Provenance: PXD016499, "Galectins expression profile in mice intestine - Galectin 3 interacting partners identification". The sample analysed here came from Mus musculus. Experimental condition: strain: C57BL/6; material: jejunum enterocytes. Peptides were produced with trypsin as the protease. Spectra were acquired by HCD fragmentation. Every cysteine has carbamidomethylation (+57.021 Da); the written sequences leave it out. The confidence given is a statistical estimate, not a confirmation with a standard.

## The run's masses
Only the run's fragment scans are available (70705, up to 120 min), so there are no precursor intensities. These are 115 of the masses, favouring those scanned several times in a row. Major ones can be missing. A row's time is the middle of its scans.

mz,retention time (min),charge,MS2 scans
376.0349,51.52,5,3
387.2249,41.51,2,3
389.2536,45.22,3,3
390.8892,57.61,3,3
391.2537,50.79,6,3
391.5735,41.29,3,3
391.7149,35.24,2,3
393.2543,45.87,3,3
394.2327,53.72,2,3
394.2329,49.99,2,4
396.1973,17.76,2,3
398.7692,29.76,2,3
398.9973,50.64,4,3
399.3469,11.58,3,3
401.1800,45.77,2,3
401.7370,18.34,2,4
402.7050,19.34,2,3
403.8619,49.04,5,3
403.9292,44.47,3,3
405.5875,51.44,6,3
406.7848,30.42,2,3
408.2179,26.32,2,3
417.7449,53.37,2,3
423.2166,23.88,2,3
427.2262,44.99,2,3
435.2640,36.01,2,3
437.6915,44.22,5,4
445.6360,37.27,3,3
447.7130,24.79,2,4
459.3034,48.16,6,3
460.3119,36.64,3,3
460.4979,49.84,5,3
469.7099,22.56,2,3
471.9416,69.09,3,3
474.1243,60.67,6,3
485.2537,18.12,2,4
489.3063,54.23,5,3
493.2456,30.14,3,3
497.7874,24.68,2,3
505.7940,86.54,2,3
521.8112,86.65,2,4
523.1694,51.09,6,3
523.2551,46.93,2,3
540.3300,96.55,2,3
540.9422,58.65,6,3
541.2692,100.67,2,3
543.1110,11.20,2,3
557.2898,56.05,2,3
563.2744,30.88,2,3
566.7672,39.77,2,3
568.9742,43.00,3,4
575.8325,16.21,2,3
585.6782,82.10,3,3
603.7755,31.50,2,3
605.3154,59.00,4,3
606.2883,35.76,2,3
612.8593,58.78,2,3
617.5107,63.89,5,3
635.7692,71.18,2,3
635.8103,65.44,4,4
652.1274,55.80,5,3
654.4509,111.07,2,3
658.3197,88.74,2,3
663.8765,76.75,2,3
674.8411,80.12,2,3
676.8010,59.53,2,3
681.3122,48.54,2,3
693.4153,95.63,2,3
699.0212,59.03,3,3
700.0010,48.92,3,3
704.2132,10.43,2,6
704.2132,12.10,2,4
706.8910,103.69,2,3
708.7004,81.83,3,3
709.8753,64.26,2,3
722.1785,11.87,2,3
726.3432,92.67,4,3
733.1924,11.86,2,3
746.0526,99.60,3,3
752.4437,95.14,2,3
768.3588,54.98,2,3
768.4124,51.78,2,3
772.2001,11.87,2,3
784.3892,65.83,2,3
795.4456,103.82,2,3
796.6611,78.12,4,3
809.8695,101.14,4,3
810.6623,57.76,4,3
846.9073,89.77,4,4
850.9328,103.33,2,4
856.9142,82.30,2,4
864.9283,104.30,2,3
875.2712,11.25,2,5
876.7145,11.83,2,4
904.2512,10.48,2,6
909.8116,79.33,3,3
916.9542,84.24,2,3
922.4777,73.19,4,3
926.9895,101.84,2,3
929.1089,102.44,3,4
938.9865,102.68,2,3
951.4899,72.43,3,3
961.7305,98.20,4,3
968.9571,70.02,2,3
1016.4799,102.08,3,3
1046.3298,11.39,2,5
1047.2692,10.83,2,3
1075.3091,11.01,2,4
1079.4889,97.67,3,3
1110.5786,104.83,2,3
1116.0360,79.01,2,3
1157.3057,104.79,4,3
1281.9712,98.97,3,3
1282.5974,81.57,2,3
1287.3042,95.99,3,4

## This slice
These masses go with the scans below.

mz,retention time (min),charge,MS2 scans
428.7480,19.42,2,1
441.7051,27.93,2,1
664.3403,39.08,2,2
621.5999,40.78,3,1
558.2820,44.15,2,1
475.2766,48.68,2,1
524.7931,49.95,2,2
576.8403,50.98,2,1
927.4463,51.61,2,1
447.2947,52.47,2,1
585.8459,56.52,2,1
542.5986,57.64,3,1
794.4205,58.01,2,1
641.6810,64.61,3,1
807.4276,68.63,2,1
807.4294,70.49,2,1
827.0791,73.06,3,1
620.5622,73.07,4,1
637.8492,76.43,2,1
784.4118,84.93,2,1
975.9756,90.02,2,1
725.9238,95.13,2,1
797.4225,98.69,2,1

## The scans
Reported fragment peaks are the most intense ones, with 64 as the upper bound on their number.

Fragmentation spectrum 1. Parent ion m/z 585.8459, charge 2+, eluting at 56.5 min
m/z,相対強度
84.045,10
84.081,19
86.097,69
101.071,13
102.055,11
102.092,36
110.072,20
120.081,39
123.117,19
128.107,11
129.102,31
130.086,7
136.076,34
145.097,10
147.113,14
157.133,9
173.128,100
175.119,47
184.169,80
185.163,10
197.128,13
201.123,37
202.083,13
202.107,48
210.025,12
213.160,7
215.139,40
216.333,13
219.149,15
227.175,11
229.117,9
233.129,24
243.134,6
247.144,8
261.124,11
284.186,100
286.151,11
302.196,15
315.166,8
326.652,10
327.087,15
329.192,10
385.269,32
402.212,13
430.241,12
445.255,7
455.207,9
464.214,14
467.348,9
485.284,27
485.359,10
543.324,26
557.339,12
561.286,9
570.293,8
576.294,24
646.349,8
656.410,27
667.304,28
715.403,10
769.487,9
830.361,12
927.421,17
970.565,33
Best candidate: TVSNLILTGPR
How sure: near certain
Ion assignments: 173.128 a2 | 86.097 imm L/I | 175.119 y1 | 201.123 b2 | 970.565 y9 | 656.410 y6 | 543.324 y5 | 430.241 y4 | 329.192 y3 | 769.487 y7 | 315.166 int. SNL

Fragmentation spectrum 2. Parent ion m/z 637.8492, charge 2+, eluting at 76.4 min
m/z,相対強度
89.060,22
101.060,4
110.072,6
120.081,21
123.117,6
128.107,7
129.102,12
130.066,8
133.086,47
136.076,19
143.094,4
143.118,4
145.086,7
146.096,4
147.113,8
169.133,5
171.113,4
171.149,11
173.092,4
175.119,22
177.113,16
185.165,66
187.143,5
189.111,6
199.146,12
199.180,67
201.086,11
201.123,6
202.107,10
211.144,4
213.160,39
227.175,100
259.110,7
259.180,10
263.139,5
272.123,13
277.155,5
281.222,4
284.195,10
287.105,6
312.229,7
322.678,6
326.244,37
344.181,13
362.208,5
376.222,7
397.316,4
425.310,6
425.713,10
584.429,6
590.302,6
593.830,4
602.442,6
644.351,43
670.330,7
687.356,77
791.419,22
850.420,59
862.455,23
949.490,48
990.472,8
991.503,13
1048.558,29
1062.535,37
Best candidate: LVAEAFPWVSR
How sure: near certain
Ion assignments: 185.165 a2 | 644.351 y5 | 213.160 b2 | 1062.535 y9 | 862.455 y7 | 791.419 y6 | 175.119 y1 | 120.081 imm F | 272.123 int. AEA | 991.503 y8 | 284.195 b3 | 322.678 y5++
Probable co-eluting peptide: LLVVYPWTQR (2+, m/z 637.87): 227.175 b2 | 326.244 b3 | 425.310 b4 | 590.302 y4 | 687.356 y5 | 850.420 y6 | 949.490 y7 | 1048.558 y8

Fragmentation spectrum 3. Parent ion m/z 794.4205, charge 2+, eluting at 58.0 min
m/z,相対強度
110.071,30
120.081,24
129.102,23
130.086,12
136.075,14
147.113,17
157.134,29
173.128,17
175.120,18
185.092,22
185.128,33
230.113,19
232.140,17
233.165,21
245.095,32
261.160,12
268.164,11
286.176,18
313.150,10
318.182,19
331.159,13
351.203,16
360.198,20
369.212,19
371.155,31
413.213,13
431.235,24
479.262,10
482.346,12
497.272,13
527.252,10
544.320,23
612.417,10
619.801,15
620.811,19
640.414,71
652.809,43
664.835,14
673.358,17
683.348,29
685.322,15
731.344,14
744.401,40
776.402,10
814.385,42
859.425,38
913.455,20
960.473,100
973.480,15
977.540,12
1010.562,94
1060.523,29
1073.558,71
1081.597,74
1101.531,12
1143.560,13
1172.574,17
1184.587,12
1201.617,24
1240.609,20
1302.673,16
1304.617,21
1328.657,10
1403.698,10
Best candidate: ALTTQLTDAELAQGR
How sure: near certain
Ion assignments: 960.473 y9 | 1073.558 y10 | 744.401 y7 | 859.425 y8 | 185.128 b2 | 157.134 a2 | 1201.617 y11 | 431.235 y4 | 544.320 y5 | 360.198 y3 | 369.212 b4-H2O | 286.176 b3 | 175.120 y1 | 673.358 y6 | 232.140 y2 | 1302.673 y12 | 497.272 b5-H2O | 331.159 int. TTQ | 1184.587 y11-NH3 | 268.164 b3-H2O | 313.150 int. TTQ-H2O

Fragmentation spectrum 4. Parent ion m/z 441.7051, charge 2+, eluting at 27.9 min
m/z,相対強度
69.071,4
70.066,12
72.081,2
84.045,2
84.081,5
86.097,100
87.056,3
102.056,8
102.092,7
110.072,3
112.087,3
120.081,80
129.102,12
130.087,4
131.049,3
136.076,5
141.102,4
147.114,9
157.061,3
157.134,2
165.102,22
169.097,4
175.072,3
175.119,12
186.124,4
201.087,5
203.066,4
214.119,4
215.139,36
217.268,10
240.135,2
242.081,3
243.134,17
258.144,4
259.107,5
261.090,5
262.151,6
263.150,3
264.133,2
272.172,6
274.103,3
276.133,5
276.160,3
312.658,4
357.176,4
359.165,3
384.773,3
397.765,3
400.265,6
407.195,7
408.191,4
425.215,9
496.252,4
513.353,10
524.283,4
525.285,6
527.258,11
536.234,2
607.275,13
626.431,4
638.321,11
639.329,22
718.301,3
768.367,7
Best candidate: FQAEMEK
How sure: very likely
Ion assignments: 120.081 imm F | 607.275 y5 | 129.102 y1-H2O | 147.114 y1 | 102.056 imm E | 407.195 y3 | 84.081 imm K-NH3 | 276.133 b2 | 259.107 b2-NH3 | 258.144 y2-H2O | 130.087 y1-NH3 | 359.165 y6-H2O++ | 718.301 y6-NH3 | 276.160 y2 | 536.234 y4 | 84.045 imm E-H2O
Probable co-eluting peptide: IENVYSR (2+, m/z 440.73): 175.119 y1 | 243.134 b2 | 262.151 y2 | 357.176 b3 | 425.215 y3 | 524.283 y4 | 638.321 y5

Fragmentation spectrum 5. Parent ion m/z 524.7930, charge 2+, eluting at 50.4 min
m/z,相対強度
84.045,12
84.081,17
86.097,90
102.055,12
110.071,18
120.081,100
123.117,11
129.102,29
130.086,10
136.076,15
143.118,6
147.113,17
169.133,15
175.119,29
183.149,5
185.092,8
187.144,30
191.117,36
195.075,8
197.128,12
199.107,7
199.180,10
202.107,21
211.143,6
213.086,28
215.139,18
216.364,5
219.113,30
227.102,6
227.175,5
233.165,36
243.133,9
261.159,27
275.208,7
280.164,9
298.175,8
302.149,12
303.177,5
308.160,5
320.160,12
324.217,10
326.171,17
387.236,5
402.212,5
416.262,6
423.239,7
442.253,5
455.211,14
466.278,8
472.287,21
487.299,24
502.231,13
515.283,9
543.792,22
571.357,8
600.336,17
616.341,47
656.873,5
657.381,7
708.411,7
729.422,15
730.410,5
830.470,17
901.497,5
Best candidate: FATIEAIQR
How sure: near certain
Ion assignments: 120.081 imm F | 86.097 imm L/I | 616.341 y5 | 191.117 a2 | 187.144 int. TI-CO | 219.113 b2 | 175.119 y1 | 487.299 y4 | 215.139 int. TI | 830.470 y7 | 729.422 y6 | 320.160 b3 | 84.045 imm E-H2O | 197.128 int. TI-H2O | 102.055 imm E | 302.149 b3-H2O | 243.133 int. IE | 416.262 y3 | 303.177 y2 | 442.253 y8-H2O++

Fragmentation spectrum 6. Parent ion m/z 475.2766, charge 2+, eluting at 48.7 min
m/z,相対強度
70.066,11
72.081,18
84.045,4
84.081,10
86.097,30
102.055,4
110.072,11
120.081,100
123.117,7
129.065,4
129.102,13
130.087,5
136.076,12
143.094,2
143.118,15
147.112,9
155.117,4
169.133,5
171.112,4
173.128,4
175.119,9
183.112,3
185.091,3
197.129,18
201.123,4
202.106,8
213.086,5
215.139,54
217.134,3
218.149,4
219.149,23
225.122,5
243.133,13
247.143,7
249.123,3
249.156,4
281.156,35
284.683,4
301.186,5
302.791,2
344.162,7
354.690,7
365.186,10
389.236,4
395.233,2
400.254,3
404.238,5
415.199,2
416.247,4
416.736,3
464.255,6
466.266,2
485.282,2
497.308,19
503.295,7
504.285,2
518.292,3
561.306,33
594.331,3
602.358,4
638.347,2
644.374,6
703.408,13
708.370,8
Best candidate: VFTVNTLR
How sure: near certain
Ion assignments: 120.081 imm F | 561.306 b5 | 86.097 imm L/I | 219.149 a2 | 72.081 imm V | 703.408 y6 | 175.119 y1 | 247.143 b2 | 503.295 y4 | 602.358 y5 | 416.736 y7-H2O++ | 466.266 precursor-H2O++ | 485.282 y4-H2O

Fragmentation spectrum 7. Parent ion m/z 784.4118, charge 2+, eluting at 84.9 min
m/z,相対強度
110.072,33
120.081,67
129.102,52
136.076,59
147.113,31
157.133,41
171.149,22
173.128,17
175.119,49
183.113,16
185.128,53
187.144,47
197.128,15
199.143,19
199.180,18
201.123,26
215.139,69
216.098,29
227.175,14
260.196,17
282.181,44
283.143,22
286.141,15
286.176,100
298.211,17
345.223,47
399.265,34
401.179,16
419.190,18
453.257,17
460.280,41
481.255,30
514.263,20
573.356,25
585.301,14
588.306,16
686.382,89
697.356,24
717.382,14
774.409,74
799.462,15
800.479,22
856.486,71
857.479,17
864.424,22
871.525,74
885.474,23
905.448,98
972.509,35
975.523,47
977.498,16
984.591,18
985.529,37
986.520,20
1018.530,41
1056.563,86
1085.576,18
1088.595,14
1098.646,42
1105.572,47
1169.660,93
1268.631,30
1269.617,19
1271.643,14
Best candidate: ISVYSIMGGSIDGLR
How sure: near certain
Ion assignments: 905.448 y9 | 774.409 y8 | 136.076 imm Y | 175.119 y1 | 1105.572 y11 | 345.223 y3 | 282.181 b3-H2O | 1018.530 y10 | 1268.631 y12 | 201.123 b2 | 173.128 a2 | 183.113 b2-H2O | 286.141 int. IDG | 717.382 y7
Probable co-eluting peptide: LASQANIAQVLAELK (2+, m/z 784.95): 147.113 y1 | 185.128 b2 | 260.196 y2 | 573.356 y5 | 585.301 b6 | 871.525 y8 | 1098.646 y10

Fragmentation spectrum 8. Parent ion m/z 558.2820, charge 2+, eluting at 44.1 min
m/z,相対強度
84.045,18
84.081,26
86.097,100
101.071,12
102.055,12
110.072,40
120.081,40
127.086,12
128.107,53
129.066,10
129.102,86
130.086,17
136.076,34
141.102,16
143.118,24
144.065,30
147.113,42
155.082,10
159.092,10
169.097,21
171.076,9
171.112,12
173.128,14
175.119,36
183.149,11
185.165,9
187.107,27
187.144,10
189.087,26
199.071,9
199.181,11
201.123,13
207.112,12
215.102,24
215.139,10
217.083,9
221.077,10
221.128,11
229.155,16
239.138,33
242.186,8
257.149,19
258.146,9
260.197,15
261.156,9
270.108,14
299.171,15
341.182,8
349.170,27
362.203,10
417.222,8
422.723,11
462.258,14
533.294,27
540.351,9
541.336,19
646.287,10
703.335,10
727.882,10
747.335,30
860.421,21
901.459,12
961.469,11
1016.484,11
Best candidate: VDGPDVALKDS
How sure: very likely
Ion assignments: 86.097 imm L/I | 349.170 y3 | 187.107 a2 | 533.294 y5 | 84.081 imm K-NH3 | 215.102 b2 | 270.108 int. DGP | 462.258 y4 | 901.459 y9 | 422.723 y8++ | 1016.484 y10 | 221.077 y2 | 258.146 y5-H2O++

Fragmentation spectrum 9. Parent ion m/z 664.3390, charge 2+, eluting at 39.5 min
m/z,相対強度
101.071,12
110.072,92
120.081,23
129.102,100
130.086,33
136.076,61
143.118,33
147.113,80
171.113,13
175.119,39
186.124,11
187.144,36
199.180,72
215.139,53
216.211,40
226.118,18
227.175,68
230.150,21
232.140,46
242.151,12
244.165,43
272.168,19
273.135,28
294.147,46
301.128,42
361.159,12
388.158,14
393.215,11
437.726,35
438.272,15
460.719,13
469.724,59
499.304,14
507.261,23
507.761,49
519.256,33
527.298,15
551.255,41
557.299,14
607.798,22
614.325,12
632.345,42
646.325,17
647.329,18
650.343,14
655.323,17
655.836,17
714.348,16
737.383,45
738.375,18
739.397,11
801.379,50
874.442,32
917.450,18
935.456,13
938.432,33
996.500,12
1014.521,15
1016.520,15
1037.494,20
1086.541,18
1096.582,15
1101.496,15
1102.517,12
Best candidate: ILYHSSFSVM[Oxidation]K
How sure: near certain
Ion assignments: 129.102 y1-H2O | 110.072 imm H | 147.113 y1 | 199.180 a2 | 227.175 b2 | 136.076 imm Y | 469.724 y8++ | 801.379 y7 | 294.147 y2 | 737.383 y7-CH4SO | 301.128 int. YH | 551.255 y9++ | 437.726 y8-CH4SO++ | 130.086 y1-NH3 | 938.432 y8 | 519.256 y9-CH4SO++ | 874.442 y8-CH4SO | 273.135 int. YH-CO | 120.081 imm F | 607.798 y10++ | 230.150 y2-CH4SO | 917.450 b8-H2O | 714.348 y6 | 1101.496 y9 | 527.298 b4 | 1016.520 b9-H2O | 499.304 a4 | 388.158 int. YHS | 935.456 b8 | 460.719 y8-H2O++ | 614.325 b5 | 393.215 y3

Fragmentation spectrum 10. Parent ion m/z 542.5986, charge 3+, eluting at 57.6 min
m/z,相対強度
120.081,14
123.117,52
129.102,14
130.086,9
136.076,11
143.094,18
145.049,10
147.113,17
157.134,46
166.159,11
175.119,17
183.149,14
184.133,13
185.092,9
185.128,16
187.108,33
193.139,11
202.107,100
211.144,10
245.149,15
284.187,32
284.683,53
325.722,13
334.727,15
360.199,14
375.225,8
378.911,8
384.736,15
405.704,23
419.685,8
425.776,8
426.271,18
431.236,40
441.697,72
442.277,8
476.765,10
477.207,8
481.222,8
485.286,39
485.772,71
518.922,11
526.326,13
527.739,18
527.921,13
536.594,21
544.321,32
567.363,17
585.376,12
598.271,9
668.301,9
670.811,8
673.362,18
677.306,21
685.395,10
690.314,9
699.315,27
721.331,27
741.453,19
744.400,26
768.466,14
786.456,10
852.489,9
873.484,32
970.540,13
Relative to scan 3, this peptide measures about 37.95 Da heavier. The peaks in common include that scan's b2, y1, y3, y4, y5, y6 and y7.
Best candidate: ALTTQLTDAELAQGR with a calcium ion in place of two protons (+37.947 Da) (unlocalised)
How sure: very likely
Ion assignments: 157.134 a2 | 431.236 y4 | 544.321 y5 | 721.331 y13++ | 744.400 y7 | 536.594 precursor-H2O+++ | 673.362 y6 | 175.119 y1 | 185.128 b2 | 360.199 y3 | 518.922 y14+++ | 670.811 y12++ | 481.222 y13+++

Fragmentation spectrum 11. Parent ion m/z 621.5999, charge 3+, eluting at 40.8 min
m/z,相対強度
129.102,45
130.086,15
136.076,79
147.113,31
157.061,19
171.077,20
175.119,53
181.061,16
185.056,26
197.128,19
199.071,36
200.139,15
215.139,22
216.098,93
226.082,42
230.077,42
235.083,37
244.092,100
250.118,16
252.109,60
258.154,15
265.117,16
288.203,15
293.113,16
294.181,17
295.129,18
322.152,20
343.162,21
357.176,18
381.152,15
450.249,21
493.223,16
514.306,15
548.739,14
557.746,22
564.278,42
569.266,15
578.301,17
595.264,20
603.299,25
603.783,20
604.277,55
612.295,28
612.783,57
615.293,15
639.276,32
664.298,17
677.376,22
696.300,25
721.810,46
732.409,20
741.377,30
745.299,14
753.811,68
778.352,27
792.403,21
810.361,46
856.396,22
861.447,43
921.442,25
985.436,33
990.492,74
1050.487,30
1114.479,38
Best candidate: NEIDNYEEDYQKM[Oxidation]R
How sure: near certain
Ion assignments: 244.092 b2 | 216.098 a2 | 136.076 imm Y | 753.811 y11++ | 175.119 y1 | 810.361 y12++ | 721.810 y11-CH4SO++ | 230.077 int. DN | 226.082 b2-H2O | 1114.479 y8 | 985.436 y7 | 639.276 y9++ | 1050.487 y8-CH4SO | 741.377 y5 | 778.352 y12-CH4SO++ | 921.442 y7-CH4SO | 696.300 y10++ | 856.396 y6 | 557.746 y8++ | 677.376 y5-CH4SO | 343.162 int. IDN | 450.249 y3 | 792.403 y6-CH4SO | 322.152 y2 | 357.176 b3 | 664.298 y10-CH4SO++ | 578.301 y4 | 493.223 y7++ | 293.113 int. YE | 265.117 int. YE-CO | 258.154 y2-CH4SO | 514.306 y4-CH4SO | 745.299 y11-NH3++ | 548.739 y8-H2O++

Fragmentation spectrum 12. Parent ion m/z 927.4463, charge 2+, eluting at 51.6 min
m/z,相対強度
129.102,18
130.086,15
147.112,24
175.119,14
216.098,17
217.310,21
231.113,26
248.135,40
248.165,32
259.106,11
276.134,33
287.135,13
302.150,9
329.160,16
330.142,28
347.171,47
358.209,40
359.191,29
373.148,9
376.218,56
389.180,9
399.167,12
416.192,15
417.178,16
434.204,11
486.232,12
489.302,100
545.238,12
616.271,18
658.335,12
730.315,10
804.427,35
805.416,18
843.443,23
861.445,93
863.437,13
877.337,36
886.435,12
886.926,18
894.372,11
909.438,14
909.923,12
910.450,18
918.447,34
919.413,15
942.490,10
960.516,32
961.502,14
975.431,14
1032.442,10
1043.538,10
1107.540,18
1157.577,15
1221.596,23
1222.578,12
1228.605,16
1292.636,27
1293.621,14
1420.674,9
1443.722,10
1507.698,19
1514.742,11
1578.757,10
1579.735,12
Best candidate: QFASQANM[Oxidation]VGPW[Dioxidation]IQTK
How sure: very likely
Ion assignments: 489.302 y4 | 861.445 y7 | 376.218 y3 | 347.171 b3 | 358.209 y3-H2O | 248.135 a2 | 877.337 b8-NH3 | 804.427 y6 | 918.447 precursor-H2O++ | 276.134 b2 | 960.516 y8 | 248.165 y2 | 359.191 y3-NH3 | 330.142 b3-NH3 | 1292.636 y11 | 147.112 y1 | 1221.596 y10 | 843.443 y7-H2O | 1507.698 y13 | 1107.540 y9 | 129.102 y1-H2O | 616.271 b6-NH3 | 216.098 int. SQ | 417.178 b4-NH3 | 329.160 b3-H2O | 416.192 b4-H2O | 130.086 y1-NH3 | 975.431 b9-H2O | 287.135 int. ASQ | 545.238 b5-NH3 | 486.232 int. GPW[Dioxidation]I | 259.106 b2-NH3 | 894.372 b8 | 434.204 b4 | 730.315 b7-NH3 | 1443.722 y13-CH4SO | 942.490 y8-H2O | 1578.757 y14 | 1032.442 b10-H2O | 373.148 int. GPW[Dioxidation] | 1420.674 y12

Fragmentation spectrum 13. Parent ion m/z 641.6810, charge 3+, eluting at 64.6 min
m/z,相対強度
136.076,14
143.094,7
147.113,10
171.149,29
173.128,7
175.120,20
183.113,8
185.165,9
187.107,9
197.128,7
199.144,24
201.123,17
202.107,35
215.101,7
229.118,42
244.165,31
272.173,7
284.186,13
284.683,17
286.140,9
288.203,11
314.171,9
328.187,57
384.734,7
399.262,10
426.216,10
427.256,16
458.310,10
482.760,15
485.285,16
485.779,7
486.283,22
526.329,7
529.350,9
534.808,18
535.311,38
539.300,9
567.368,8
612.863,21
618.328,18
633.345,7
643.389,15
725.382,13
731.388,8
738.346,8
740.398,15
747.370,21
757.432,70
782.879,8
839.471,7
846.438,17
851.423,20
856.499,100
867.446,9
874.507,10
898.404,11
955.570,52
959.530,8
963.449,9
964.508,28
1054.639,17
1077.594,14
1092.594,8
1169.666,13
Best candidate: KLHDEDLLLVEGMSVPK
How sure: near certain
Ion assignments: 244.165 y2 | 964.508 b8 | 747.370 y7 | 851.423 b7 | 618.328 y6 | 846.438 y8 | 482.760 b8++ | 1077.594 b9 | 426.216 b7++ | 147.113 y1 | 539.300 b9++ | 738.346 b6 | 959.530 y9

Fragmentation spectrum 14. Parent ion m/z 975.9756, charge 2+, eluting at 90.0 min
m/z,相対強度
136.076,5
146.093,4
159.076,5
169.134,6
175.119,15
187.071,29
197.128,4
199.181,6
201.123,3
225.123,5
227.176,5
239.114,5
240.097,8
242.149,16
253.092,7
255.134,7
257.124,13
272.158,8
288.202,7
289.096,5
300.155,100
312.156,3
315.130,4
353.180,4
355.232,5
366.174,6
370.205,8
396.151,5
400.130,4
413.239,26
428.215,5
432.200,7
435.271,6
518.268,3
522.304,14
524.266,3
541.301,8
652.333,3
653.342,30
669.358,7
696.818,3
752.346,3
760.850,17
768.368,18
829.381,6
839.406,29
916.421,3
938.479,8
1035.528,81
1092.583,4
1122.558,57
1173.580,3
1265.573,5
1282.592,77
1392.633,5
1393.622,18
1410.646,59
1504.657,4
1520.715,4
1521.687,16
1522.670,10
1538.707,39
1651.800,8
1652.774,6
Best candidate: unknown

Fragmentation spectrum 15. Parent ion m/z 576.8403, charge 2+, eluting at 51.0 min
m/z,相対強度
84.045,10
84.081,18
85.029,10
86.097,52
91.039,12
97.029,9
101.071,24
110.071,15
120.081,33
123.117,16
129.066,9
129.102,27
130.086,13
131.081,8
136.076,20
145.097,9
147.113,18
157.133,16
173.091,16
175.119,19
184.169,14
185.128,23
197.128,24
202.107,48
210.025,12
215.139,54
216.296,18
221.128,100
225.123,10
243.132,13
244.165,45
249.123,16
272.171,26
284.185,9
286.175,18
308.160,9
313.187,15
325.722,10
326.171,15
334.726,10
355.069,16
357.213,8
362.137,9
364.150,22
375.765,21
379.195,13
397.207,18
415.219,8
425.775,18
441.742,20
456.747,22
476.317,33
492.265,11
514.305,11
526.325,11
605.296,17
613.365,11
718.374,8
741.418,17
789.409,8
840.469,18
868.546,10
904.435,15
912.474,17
Best candidate: LAQVQVLEPR
How sure: near certain
Ion assignments: 86.097 imm L/I | 272.171 y2 | 101.071 imm Q | 185.128 b2 | 175.119 y1 | 741.418 y6 | 157.133 a2 | 313.187 b3 | 613.365 y5 | 514.305 y4 | 84.045 imm E-H2O

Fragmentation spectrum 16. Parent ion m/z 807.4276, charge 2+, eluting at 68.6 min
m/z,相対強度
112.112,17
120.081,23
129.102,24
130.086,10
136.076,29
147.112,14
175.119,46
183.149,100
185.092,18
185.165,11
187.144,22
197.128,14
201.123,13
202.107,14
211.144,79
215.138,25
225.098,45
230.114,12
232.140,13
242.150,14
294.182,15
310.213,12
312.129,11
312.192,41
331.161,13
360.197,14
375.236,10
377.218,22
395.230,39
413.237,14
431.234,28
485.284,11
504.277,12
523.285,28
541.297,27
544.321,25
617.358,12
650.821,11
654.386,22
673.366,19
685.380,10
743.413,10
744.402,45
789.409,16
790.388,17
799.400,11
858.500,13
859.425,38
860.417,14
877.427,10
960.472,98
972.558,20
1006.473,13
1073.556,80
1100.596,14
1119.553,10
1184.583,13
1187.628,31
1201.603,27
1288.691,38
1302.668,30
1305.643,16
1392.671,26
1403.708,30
Against scan 3, this peptide measures about 26.01 Da heavier. The peaks in common include that scan's y5, y6, y7, y8, y9, y10, y11 and y12. Shifted by that mass: that scan's b2 to 211.144, b3 to 312.192.
Best candidate: [Delta:H(2)C(2)]-ALTTQLTDAELAQGR
How sure: very likely
Ion assignments: 183.149 a2 | 960.472 y9 | 1073.556 y10 | 211.144 b2 | 175.119 y1 | 744.402 y7 | 312.192 b3 | 395.230 b4-H2O | 859.425 y8 | 1302.668 y12 | 1403.708 y13 | 523.285 b5-H2O | 431.234 y4 | 1201.603 y11 | 541.297 b5 | 215.138 int. LT | 544.321 y5 | 654.386 b6 | 187.144 int. LT-CO | 673.366 y6 | 294.182 b3-H2O | 197.128 int. LT-H2O | 360.197 y3 | 413.237 b4 | 242.150 int. QL | 232.140 y2 | 1184.583 y11-NH3 | 331.161 int. TTQ | 230.114 int. TQ

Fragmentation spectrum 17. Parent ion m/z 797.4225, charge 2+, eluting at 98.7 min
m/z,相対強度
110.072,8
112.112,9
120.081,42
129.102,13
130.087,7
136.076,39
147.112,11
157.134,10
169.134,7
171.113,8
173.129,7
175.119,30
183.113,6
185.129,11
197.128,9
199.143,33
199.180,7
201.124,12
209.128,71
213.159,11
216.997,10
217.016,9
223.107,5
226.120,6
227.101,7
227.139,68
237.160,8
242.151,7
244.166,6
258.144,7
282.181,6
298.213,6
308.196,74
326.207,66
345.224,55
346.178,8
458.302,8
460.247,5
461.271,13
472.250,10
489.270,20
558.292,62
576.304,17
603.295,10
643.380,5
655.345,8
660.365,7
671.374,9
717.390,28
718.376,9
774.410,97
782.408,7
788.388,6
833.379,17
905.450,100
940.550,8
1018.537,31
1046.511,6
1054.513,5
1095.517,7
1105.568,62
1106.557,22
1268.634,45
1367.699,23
Relative to scan 7, this peptide measures about 26.02 Da heavier. The peaks in common include that scan's y1, y3, y7, y8, y9, y10, y11 and y12. Moved by the same mass: that scan's b2 to 227.139.
Best candidate: [Delta:H(2)C(2)]-ISVYSIMGGSIDGLR
How sure: very likely
Ion assignments: 905.450 y9 | 774.410 y8 | 308.196 b3-H2O | 209.128 b2-H2O | 227.139 b2 | 326.207 b3 | 1105.568 y11 | 558.292 b5-H2O | 345.224 y3 | 1268.634 y12 | 136.076 imm Y | 199.143 a2 | 1018.537 y10 | 175.119 y1 | 717.390 y7 | 1367.699 y13 | 489.270 b4 | 576.304 b5 | 201.124 int. SI | 112.112 a1 | 671.374 b6-H2O | 171.113 int. GL | 173.129 int. SI-CO | 258.144 int. GSI | 660.365 y6 | 183.113 int. SI-H2O | 298.213 a3 | 460.247 y4

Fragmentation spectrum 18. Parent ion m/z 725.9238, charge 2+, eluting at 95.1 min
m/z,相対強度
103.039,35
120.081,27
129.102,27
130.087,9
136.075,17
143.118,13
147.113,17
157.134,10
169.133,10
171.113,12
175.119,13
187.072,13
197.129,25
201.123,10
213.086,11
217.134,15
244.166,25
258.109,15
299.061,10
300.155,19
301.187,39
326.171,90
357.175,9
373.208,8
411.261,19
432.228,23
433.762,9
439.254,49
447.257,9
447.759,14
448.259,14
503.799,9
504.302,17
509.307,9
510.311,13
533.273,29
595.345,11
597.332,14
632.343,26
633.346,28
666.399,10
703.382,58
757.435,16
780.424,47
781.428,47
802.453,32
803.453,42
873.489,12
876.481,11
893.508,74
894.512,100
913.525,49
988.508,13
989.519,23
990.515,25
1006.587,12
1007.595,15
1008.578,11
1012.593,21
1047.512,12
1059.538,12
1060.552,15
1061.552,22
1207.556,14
Best candidate: [Delta:H(2)C(2)]-IGELVGVLVNHFK
How sure: very likely
Ion assignments: 326.171 b3 | 913.525 y8 | 439.254 b4 | 120.081 imm F | 129.102 y1-H2O | 197.129 b2 | 1012.593 y9 | 300.155 int. GEL | 411.261 a4 | 147.113 y1 | 757.435 y6 | 595.345 b6 | 169.133 a2 | 130.087 y1-NH3

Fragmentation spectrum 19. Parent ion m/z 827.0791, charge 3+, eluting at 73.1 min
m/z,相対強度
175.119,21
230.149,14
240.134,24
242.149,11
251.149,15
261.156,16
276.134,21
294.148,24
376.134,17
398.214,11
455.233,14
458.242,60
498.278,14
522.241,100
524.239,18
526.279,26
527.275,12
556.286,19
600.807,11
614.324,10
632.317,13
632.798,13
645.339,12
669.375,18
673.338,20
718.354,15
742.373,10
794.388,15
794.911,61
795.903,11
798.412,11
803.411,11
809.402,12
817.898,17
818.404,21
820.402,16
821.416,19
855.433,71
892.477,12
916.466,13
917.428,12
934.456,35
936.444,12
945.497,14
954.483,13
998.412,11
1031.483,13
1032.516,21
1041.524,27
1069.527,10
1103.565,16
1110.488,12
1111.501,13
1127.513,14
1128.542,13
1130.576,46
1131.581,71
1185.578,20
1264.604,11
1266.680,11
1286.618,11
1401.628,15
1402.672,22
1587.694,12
Best candidate: EKFGAVFLWDTGSSVGEITGHNK
How sure: near certain
Ion assignments: 855.433 y8 | 1041.524 y10 | 240.134 b2-H2O | 1032.516 b20-H2O++ | 1185.578 y12 | 556.286 y5 | 821.416 precursor-NH3+++ | 669.375 y6 | 261.156 y2 | 794.388 y15++ | 230.149 a2 | 455.233 y4 | 954.483 y9 | 892.477 b8 | 398.214 y3 | 798.412 y7 | 1286.618 y13 | 614.324 b6-H2O
Probable co-eluting peptide: FAGLHFFNPVPM[Oxidation]MK (2+, m/z 826.41): 276.134 b3 | 522.241 y4 | 526.279 b5 | 934.456 b8 | 1130.576 b10

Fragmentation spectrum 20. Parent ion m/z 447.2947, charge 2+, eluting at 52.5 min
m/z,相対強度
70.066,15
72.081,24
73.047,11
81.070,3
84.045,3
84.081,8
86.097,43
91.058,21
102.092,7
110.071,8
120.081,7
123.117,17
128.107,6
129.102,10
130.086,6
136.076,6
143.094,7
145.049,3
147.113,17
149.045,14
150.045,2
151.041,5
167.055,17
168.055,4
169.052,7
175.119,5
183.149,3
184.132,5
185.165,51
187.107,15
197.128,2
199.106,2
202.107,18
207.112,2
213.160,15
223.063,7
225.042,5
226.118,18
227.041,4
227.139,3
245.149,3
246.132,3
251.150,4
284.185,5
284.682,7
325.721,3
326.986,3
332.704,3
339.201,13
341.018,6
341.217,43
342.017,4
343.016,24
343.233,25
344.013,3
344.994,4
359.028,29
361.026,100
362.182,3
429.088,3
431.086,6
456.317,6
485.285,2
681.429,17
Best candidate: VLPQIPVK
How sure: very likely
Ion assignments: 185.165 a2 | 341.217 y6++ | 86.097 imm L/I | 343.233 y3 | 72.081 imm V | 147.113 y1 | 681.429 y6 | 70.066 imm P | 213.160 b2 | 339.201 int. LPQ | 129.102 y1-H2O | 84.081 imm K-NH3 | 130.086 y1-NH3 | 456.317 y4 | 332.704 y6-NH3++ | 84.045 imm Q-NH3

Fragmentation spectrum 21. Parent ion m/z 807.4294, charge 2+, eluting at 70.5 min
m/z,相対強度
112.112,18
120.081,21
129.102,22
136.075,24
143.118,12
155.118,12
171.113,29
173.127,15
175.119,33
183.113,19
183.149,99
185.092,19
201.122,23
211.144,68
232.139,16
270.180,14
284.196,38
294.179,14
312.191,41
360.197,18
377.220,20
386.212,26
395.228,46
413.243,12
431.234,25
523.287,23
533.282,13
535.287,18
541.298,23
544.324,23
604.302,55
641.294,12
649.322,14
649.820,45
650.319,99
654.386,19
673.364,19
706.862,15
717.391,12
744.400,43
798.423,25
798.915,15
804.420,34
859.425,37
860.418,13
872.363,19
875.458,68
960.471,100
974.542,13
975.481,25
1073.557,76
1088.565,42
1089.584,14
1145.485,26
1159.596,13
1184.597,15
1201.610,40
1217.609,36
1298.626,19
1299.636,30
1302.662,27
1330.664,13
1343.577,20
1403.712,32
The same precursor as scan 16, but 2 min later. Recurring here: scan 16's y6, y7, y8, y9, y10, y11, y12 and y13.
Best candidate: [Delta:H(2)C(2)]-ALTTQLTDAELAQGR
How sure: very likely
Ion assignments: 960.471 y9 | 183.149 a2 | 1073.557 y10 | 211.144 b2 | 395.228 b4-H2O | 744.400 y7 | 312.191 b3 | 1201.610 y11 | 284.196 a3 | 859.425 y8 | 175.119 y1 | 1403.712 y13 | 1302.662 y12 | 431.234 y4 | 798.423 precursor-H2O++ | 523.287 b5-H2O | 544.324 y5 | 541.298 b5 | 654.386 b6 | 673.364 y6 | 360.197 y3 | 232.139 y2 | 798.915 precursor-NH3++ | 1184.597 y11-NH3 | 294.179 b3-H2O | 413.243 b4

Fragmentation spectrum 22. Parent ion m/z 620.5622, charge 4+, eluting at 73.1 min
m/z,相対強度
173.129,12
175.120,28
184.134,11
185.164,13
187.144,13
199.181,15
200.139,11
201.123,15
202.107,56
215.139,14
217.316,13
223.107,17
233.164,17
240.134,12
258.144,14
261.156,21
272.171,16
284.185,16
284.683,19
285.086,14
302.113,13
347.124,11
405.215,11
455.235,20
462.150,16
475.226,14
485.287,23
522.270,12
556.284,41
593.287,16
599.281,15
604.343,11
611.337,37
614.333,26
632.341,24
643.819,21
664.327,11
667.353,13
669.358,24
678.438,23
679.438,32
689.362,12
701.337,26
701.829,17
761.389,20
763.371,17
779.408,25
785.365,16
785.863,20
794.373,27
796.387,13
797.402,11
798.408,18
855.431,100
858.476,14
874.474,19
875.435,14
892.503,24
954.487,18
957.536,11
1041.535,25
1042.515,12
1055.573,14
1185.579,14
Same neutral mass as scan 19, at another charge and at about the same time. Shared peaks include that scan's y4, y5, y7, y8, y9, y10, y12 and y15++.
Best candidate: EKFGAVFLWDTGSSVGEITGHNK
How sure: near certain
Ion assignments: 855.431 y8 | 556.284 y5 | 794.373 y15++ | 701.337 y14++ | 614.333 b6-H2O | 779.408 b7 | 1041.535 y10 | 669.358 y6 | 632.341 b6 | 892.503 b8 | 261.156 y2 | 643.819 y13++ | 761.389 b7-H2O | 455.235 y4 | 785.863 y15-NH3++ | 874.474 b8-H2O | 954.487 y9 | 798.408 y7 | 763.371 b14++ | 223.107 b4-NH3++ | 785.365 y15-H2O++ | 593.287 y12++ | 1185.579 y12 | 215.139 int. IT | 258.144 b2 | 302.113 int. WD | 187.144 int. IT-CO | 240.134 b2-H2O | 604.343 a6 | 405.215 b3

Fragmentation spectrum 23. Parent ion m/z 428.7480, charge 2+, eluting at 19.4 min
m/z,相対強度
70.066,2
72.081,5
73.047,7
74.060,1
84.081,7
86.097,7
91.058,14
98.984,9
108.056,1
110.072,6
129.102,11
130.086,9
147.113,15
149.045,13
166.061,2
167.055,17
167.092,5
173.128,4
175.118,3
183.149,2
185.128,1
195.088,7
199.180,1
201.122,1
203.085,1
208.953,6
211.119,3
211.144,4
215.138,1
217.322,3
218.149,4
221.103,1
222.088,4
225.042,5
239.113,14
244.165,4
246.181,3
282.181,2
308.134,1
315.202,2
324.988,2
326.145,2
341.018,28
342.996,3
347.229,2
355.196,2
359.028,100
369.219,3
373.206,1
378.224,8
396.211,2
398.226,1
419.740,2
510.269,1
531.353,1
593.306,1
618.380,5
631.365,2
Best candidate: THSLATVK
How sure: near certain
Ion assignments: 147.113 y1 | 239.113 b2 | 129.102 y1-H2O | 130.086 y1-NH3 | 378.224 y7++ | 84.081 imm K-NH3 | 86.097 imm L/I | 110.072 imm H | 618.380 y6 | 72.081 imm V | 369.219 y7-H2O++ | 211.119 a2 | 246.181 y2 | 419.740 precursor-H2O++ | 326.145 b3 | 347.229 y3 | 373.206 int. SLAT | 531.353 y5 | 74.060 a1 | 201.122 y4-NH3++ | 593.306 b6-H2O | 221.103 b2-H2O | 308.134 b3-H2O | 510.269 b5

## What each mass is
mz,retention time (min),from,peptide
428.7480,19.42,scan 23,THSLATVK
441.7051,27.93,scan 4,FQAEMEK
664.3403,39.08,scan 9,ILYHSSFSVM[Oxidation]K
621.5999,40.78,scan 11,NEIDNYEEDYQKM[Oxidation]R
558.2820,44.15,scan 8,VDGPDVALKDS
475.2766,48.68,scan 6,VFTVNTLR
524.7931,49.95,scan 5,FATIEAIQR
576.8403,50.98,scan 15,LAQVQVLEPR
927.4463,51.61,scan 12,QFASQANM[Oxidation]VGPW[Dioxidation]IQTK
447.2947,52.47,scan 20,VLPQIPVK
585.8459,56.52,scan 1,TVSNLILTGPR
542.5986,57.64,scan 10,ALTTQLTDAELAQGR + a calcium ion in place of two protons (+37.947 Da) (site open)
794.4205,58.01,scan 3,ALTTQLTDAELAQGR
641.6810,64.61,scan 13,KLHDEDLLLVEGMSVPK
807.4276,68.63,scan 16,[Delta:H(2)C(2)]-ALTTQLTDAELAQGR
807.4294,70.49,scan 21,[Delta:H(2)C(2)]-ALTTQLTDAELAQGR
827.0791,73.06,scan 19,EKFGAVFLWDTGSSVGEITGHNK
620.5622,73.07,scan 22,EKFGAVFLWDTGSSVGEITGHNK
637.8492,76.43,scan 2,LVAEAFPWVSR
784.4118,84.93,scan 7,ISVYSIMGGSIDGLR
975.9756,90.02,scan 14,unknown
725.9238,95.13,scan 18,[Delta:H(2)C(2)]-IGELVGVLVNHFK
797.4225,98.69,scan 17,[Delta:H(2)C(2)]-ISVYSIMGGSIDGLR